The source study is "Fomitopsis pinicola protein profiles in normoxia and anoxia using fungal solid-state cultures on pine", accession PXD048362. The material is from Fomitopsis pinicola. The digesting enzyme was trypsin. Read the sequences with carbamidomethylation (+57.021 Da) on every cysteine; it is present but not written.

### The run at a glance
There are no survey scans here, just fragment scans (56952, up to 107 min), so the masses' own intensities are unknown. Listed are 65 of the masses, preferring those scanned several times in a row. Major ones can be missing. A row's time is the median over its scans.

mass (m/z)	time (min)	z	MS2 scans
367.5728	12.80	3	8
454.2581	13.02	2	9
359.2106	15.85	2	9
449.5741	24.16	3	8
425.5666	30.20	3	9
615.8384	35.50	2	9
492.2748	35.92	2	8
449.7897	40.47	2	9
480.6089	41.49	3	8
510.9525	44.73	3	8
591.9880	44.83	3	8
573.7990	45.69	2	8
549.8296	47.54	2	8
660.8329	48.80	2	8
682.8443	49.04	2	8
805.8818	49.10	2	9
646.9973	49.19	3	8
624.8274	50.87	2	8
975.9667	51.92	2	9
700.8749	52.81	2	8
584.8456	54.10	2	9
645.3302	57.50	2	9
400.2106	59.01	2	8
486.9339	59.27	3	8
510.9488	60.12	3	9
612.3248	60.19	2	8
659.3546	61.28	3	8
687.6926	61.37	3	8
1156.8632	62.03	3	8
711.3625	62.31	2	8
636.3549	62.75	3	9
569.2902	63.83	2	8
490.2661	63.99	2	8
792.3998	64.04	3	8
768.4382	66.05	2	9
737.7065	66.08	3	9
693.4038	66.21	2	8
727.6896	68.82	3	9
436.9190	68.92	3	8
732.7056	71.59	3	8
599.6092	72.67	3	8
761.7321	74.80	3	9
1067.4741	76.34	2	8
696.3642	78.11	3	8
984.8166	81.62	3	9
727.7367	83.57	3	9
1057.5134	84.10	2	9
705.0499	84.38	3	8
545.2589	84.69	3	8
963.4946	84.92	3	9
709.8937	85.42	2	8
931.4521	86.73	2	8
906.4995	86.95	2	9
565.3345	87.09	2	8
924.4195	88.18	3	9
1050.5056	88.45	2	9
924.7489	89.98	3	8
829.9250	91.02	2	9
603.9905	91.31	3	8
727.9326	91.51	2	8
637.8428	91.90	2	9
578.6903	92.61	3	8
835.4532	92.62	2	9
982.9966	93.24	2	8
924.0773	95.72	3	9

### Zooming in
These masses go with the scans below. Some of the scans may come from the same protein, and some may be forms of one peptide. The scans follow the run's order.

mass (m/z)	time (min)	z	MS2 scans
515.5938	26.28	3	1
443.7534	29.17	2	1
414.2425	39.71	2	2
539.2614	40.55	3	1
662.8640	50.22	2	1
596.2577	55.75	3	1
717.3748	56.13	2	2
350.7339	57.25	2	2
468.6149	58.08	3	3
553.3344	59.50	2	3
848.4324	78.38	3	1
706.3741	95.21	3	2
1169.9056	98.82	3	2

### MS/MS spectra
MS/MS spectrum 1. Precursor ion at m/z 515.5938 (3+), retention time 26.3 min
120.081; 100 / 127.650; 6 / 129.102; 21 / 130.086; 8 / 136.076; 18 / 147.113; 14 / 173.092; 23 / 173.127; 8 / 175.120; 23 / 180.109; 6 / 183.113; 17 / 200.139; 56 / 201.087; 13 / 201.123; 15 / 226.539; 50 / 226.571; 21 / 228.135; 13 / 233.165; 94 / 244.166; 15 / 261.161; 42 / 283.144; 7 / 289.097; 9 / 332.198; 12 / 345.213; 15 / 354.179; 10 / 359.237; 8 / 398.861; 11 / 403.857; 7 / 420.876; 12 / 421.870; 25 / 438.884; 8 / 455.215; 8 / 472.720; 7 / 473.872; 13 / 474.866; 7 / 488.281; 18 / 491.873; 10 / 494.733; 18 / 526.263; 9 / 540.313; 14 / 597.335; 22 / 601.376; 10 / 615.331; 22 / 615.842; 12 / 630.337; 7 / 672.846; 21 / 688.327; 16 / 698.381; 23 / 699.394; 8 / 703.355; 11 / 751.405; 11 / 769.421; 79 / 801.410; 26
Ion assignments: 175.12: y1 +R | 359.24: y3 +AL | 488.28: y4 +E | 615.33: y10++ | 672.85: y11++ +D | 201.09: b2 +AE | 173.09: a2
Peptide: AEDTRQDQIEALR - 0.90
From: Shr3 amino acid permease chaperone (FOMPIDRAFT_1023502, S8E8I3, Fomitopsis schrenkii)
Probable second peptide in the scan: FLATGPAQPK (2+, m/z 515.29): 147.11: y1 | 244.17: y2 | 261.16: b2 | 332.20: b3 | 540.31: y5 | 597.34: y6 | 698.38: y7 | 769.42: y8

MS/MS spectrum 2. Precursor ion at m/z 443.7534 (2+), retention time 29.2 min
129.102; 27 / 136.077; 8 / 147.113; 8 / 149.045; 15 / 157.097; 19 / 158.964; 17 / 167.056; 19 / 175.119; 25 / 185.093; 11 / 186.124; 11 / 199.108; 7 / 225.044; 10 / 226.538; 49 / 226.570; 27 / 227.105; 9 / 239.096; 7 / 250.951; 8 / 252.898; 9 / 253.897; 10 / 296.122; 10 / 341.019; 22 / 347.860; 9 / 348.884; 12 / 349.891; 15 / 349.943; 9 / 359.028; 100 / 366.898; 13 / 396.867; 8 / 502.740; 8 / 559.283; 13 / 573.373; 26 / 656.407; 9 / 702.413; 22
Ion assignments: 175.12: y1 +R | 573.37: y5 | 702.41: y6 +E | 185.09: b2 +SP | 296.12: b3-H2O | 157.10: a2
Peptide: SPETIALR - 0.90
From: Bifunctional 6-phosphofructo-2-kinase/fructose-2,6-bisphosphate 2-phosphatase (DAEQUDRAFT_765012, A0A165QV06, Daedalea quercina)

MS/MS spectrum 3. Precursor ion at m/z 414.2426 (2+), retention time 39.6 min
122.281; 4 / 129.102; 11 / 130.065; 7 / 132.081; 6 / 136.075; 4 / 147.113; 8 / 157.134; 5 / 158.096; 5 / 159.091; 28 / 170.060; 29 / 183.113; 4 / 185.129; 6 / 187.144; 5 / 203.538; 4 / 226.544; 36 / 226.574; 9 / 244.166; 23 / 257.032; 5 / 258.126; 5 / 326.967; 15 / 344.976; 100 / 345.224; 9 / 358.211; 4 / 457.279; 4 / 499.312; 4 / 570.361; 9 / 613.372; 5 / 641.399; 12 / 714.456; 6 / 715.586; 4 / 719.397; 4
Ion assignments: 147.11: y1 +K | 244.17: y2 +P | 358.21: y3 +N | 457.28: y4 +V | 570.36: y5 +I | 641.40: y6 +A | 258.13: b2 +WA | 129.10: y1-H2O | 159.09: immonium W
Peptide: WAIVNPK - 0.99
From: Amine oxidase (FOMPIDRAFT_102040, S8EXF9, Fomitopsis schrenkii)

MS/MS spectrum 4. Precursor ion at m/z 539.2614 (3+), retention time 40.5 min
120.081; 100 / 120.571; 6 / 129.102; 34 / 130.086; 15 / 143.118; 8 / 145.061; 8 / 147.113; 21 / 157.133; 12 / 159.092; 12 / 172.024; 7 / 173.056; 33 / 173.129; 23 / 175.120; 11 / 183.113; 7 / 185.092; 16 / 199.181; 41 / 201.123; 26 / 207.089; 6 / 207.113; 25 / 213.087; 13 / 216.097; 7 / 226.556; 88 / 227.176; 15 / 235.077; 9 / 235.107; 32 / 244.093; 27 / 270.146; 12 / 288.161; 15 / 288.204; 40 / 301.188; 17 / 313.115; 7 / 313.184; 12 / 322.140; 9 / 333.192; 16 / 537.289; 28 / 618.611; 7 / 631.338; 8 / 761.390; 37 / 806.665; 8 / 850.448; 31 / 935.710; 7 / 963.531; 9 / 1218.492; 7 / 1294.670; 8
Ion assignments: 175.12: y1 +R | 288.20: y2 +I | 761.39: y6 | 537.29: y9++ +PSK | 173.06: b2 +DG | 244.09: b3 +A | 313.12: b4-H2O | 145.06: a2 | 216.10: a3 | 313.18: int PSK | 120.08: immonium F
Peptide: DGASPDPSKPNFDIR - 0.90
From: Cleft lip and palate transmembrane 1 (FOMPIDRAFT_1141780, S8FQT0, Fomitopsis schrenkii)

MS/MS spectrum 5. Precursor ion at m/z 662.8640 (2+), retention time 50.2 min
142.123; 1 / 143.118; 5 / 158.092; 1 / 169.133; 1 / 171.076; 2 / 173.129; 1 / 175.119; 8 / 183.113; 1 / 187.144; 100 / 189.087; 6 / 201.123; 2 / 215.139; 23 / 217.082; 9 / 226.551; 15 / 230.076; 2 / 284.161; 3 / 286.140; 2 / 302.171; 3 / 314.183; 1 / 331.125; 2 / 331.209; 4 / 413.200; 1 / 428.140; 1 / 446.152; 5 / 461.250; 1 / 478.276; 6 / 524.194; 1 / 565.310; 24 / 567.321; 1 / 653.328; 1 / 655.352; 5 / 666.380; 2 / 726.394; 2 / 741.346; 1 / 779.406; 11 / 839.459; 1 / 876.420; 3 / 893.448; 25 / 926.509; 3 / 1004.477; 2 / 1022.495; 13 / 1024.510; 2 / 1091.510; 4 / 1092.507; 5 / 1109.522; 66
Ion assignments: 175.12: y1 +R | 655.35: y7 | 726.39: y8 +A | 926.51: y10 +SI | 286.14: b3 +AVD | 158.09: y1-NH3 | 143.12: a2
Peptide: AVDISIAPAAPGSR - 0.90
From: Cleft lip and palate transmembrane 1 (FOMPIDRAFT_1141780, S8FQT0, Fomitopsis schrenkii)

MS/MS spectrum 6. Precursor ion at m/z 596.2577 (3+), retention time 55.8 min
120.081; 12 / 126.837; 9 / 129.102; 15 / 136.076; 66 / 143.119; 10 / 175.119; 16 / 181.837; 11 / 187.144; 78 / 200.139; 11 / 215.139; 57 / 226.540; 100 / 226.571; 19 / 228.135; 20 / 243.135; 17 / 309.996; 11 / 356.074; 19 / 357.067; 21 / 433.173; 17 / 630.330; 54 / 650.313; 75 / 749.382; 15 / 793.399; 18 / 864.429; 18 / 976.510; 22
Ion assignments: -
Peptide: none found

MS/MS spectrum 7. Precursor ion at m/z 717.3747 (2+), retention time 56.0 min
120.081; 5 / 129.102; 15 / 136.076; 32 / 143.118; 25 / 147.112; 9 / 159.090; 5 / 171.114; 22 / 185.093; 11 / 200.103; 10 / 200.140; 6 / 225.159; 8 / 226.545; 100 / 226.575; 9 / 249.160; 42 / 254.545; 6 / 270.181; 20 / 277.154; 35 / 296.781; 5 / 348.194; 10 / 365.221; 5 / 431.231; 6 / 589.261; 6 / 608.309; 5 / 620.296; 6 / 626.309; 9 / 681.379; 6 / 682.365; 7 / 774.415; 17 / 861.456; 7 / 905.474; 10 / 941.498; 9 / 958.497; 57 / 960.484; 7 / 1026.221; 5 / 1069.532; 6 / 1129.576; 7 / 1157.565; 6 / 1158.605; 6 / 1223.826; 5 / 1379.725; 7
Ion assignments: 147.11: y1 +K | 774.42: y7 | 861.46: y8 +S | 431.23: y8++ | 958.50: y9 +P | 277.15: b2 +YL | 348.19: b3 +A | 129.10: y1-H2O | 1069.53: y10-NH3 | 249.16: a2 | 136.08: immonium Y | 159.09: immonium W
Peptide: YLAQPSPSGSLWK - 0.99
From: Amine oxidase (FOMPIDRAFT_102040, S8EXF9, Fomitopsis schrenkii)

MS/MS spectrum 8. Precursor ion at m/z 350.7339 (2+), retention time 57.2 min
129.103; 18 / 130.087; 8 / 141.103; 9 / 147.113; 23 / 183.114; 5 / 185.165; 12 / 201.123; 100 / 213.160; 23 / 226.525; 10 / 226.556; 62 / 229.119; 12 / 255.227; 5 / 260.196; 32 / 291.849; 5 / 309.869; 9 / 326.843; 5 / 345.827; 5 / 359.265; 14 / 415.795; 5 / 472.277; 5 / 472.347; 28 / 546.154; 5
Ion assignments: -
Peptide: unidentified

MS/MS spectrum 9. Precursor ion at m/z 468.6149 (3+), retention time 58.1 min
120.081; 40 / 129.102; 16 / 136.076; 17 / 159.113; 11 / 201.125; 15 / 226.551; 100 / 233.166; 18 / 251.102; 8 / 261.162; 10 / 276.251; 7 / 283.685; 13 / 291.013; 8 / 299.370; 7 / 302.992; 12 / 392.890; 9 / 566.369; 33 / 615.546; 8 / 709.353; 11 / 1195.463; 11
Ion assignments: 566.37: y5 | 283.69: y5++ | 261.16: b2 +FI | 129.10: y1-H2O | 233.17: a2 | 120.08: immonium F | 136.08: immonium Y
Peptide: FITSYLLPPPKK - 0.60
From: Amine oxidase (FOMPIDRAFT_102040, S8EXF9, Fomitopsis schrenkii), if the peptide is right

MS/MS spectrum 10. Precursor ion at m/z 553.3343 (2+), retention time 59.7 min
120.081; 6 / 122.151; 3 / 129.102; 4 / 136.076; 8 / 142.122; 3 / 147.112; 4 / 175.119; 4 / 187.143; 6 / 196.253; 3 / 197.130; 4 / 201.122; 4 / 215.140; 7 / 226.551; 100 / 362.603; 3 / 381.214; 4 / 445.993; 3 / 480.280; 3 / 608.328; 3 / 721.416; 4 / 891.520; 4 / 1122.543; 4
Ion assignments: 147.11: y1 +K | 381.21: y3 +YA | 480.28: y4 +V | 721.42: y6 +LQ | 891.52: y8 +GI | 215.14: b2 +LT | 129.10: y1-H2O | 201.12: y2-NH3 | 197.13: b2-H2O | 187.14: a2 | 136.08: immonium Y
Peptide: LTGILQVYAK - 0.99
From: Amine oxidase (FOMPIDRAFT_102040, S8EXF9, Fomitopsis schrenkii)

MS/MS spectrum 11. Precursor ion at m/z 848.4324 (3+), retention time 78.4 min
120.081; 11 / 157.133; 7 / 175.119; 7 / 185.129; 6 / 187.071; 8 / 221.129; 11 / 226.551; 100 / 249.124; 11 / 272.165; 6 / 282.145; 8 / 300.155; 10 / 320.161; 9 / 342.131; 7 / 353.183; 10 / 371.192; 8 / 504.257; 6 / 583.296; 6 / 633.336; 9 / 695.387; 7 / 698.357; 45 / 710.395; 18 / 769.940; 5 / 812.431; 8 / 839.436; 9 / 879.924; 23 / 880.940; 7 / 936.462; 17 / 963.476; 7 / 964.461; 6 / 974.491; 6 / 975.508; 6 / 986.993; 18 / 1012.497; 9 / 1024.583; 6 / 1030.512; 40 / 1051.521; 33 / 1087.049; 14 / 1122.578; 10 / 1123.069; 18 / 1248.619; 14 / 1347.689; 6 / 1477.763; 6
Ion assignments: 175.12: y1 +R | 695.39: y5 | 633.34: y10++ | 879.92: y14++ | 936.46: y15++ +I | 986.99: y16++ +T | 1030.51: y17++ +S | 1087.05: y18++ +I | 187.07: b2 +EG | 300.16: b3 +I | 371.19: b4 +A | 282.15: b3-H2O | 353.18: b4-H2O | 120.08: immonium F
Peptide: EGIAISTITYNDEGEVRPIFYR - 0.90
From: Amine oxidase (FOMPIDRAFT_102040, S8EXF9, Fomitopsis schrenkii)
Probable second peptide in the scan: ALEDGHLGAVGLDVFPDEPQVNPR (3+, m/z 849.10): 185.13: b2 | 710.40: y6 | 839.44: y7 | 1051.52: y9 | 1248.62: b13 | 1347.69: b14

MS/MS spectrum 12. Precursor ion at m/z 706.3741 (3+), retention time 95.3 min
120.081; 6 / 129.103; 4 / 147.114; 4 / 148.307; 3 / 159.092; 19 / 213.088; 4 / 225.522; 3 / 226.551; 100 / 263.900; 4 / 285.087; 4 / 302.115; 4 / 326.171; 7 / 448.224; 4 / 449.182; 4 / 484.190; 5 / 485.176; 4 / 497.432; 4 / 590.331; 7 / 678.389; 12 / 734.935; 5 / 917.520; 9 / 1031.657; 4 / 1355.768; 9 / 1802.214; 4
Ion assignments: 147.11: y1 +K | 590.33: y6 | 917.52: y9 +AQK | 1355.77: y13 | 678.39: y13++ | 734.94: y14++ +L | 129.10: y1-H2O | 484.19: b4-H2O | 326.17: int LPD | 449.18: int WDF | 120.08: immonium F | 159.09: immonium W
Peptide: EAWDFLPDLIAQKPGAAFK - 0.90
From: Amine oxidase (FOMPIDRAFT_102040, S8EXF9, Fomitopsis schrenkii)

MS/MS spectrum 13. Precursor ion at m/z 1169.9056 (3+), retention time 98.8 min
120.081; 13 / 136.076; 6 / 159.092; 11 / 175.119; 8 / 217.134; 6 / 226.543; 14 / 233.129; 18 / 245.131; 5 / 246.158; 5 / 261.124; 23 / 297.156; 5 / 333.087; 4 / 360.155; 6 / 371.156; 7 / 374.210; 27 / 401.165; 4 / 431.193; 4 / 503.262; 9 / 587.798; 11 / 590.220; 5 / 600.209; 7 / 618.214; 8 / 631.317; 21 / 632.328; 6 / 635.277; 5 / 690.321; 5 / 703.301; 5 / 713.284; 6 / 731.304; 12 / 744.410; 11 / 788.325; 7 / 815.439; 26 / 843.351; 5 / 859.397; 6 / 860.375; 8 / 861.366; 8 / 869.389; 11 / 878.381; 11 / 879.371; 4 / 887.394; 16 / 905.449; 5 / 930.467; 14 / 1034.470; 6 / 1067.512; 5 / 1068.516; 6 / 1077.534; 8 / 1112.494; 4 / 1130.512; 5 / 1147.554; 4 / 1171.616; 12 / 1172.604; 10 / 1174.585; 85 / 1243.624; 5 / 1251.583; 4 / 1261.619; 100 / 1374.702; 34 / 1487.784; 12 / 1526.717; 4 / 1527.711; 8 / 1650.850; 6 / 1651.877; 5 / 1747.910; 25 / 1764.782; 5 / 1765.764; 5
Ion assignments: 175.12: y1 +R | 246.16: y2 +A | 374.21: y4 +GA | 1650.85: y16 | 1747.91: y17 +P | 1147.55: b22++ | 120.08: immonium F | 159.09: immonium W
Peptide: ERAARAAAGTSQAEDFQPFTTSWGLPTSQAGAAR - 0.60
From: GYF domain-containing protein (DAEQUDRAFT_385710, A0A165P251, Daedalea quercina), if the peptide is right

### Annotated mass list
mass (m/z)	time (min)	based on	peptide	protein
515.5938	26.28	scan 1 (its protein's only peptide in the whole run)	AEDTRQDQIEALR	Shr3 amino acid permease chaperone (S8E8I3) (rests on one peptide)
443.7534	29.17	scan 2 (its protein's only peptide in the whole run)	SPETIALR	Bifunctional 6-phosphofructo-2-kinase/fructose-2,6-bisphosphate 2-phosphatase (A0A165QV06) (rests on one peptide)
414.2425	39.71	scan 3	WAIVNPK	Amine oxidase (S8EXF9)
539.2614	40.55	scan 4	DGASPDPSKPNFDIR	Cleft lip and palate transmembrane 1 (S8FQT0)
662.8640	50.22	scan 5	AVDISIAPAAPGSR	Cleft lip and palate transmembrane 1 (S8FQT0)
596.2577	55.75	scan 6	not assigned	-
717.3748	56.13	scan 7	YLAQPSPSGSLWK	Amine oxidase (S8EXF9)
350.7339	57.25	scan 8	not assigned	-
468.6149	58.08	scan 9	FITSYLLPPPKK (uncertain)	Amine oxidase (S8EXF9), if the peptide is right
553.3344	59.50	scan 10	LTGILQVYAK	Amine oxidase (S8EXF9)
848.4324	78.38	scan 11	EGIAISTITYNDEGEVRPIFYR	Amine oxidase (S8EXF9)
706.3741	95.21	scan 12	EAWDFLPDLIAQKPGAAFK	Amine oxidase (S8EXF9)
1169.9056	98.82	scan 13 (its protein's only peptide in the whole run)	ERAARAAAGTSQAEDFQPFTTSWGLPTSQAGAAR (uncertain)	GYF domain-containing protein (A0A165P251), if the peptide is right (rests on one peptide)

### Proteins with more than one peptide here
- Scans 3, 7, 10, 11 and 12: 5 peptides of Amine oxidase (FOMPIDRAFT_102040, S8EXF9, Fomitopsis schrenkii). These scans cover residues 231-243, 279-297, 337-358, 487-496 and 582-588 of its 740 residues. Scan 9 may belong here too.
- Scans 4 and 5: 2 peptides of Cleft lip and palate transmembrane 1 (FOMPIDRAFT_1141780, S8FQT0, Fomitopsis schrenkii). These scans cover residues 74-88 and 343-356 of its 532 residues.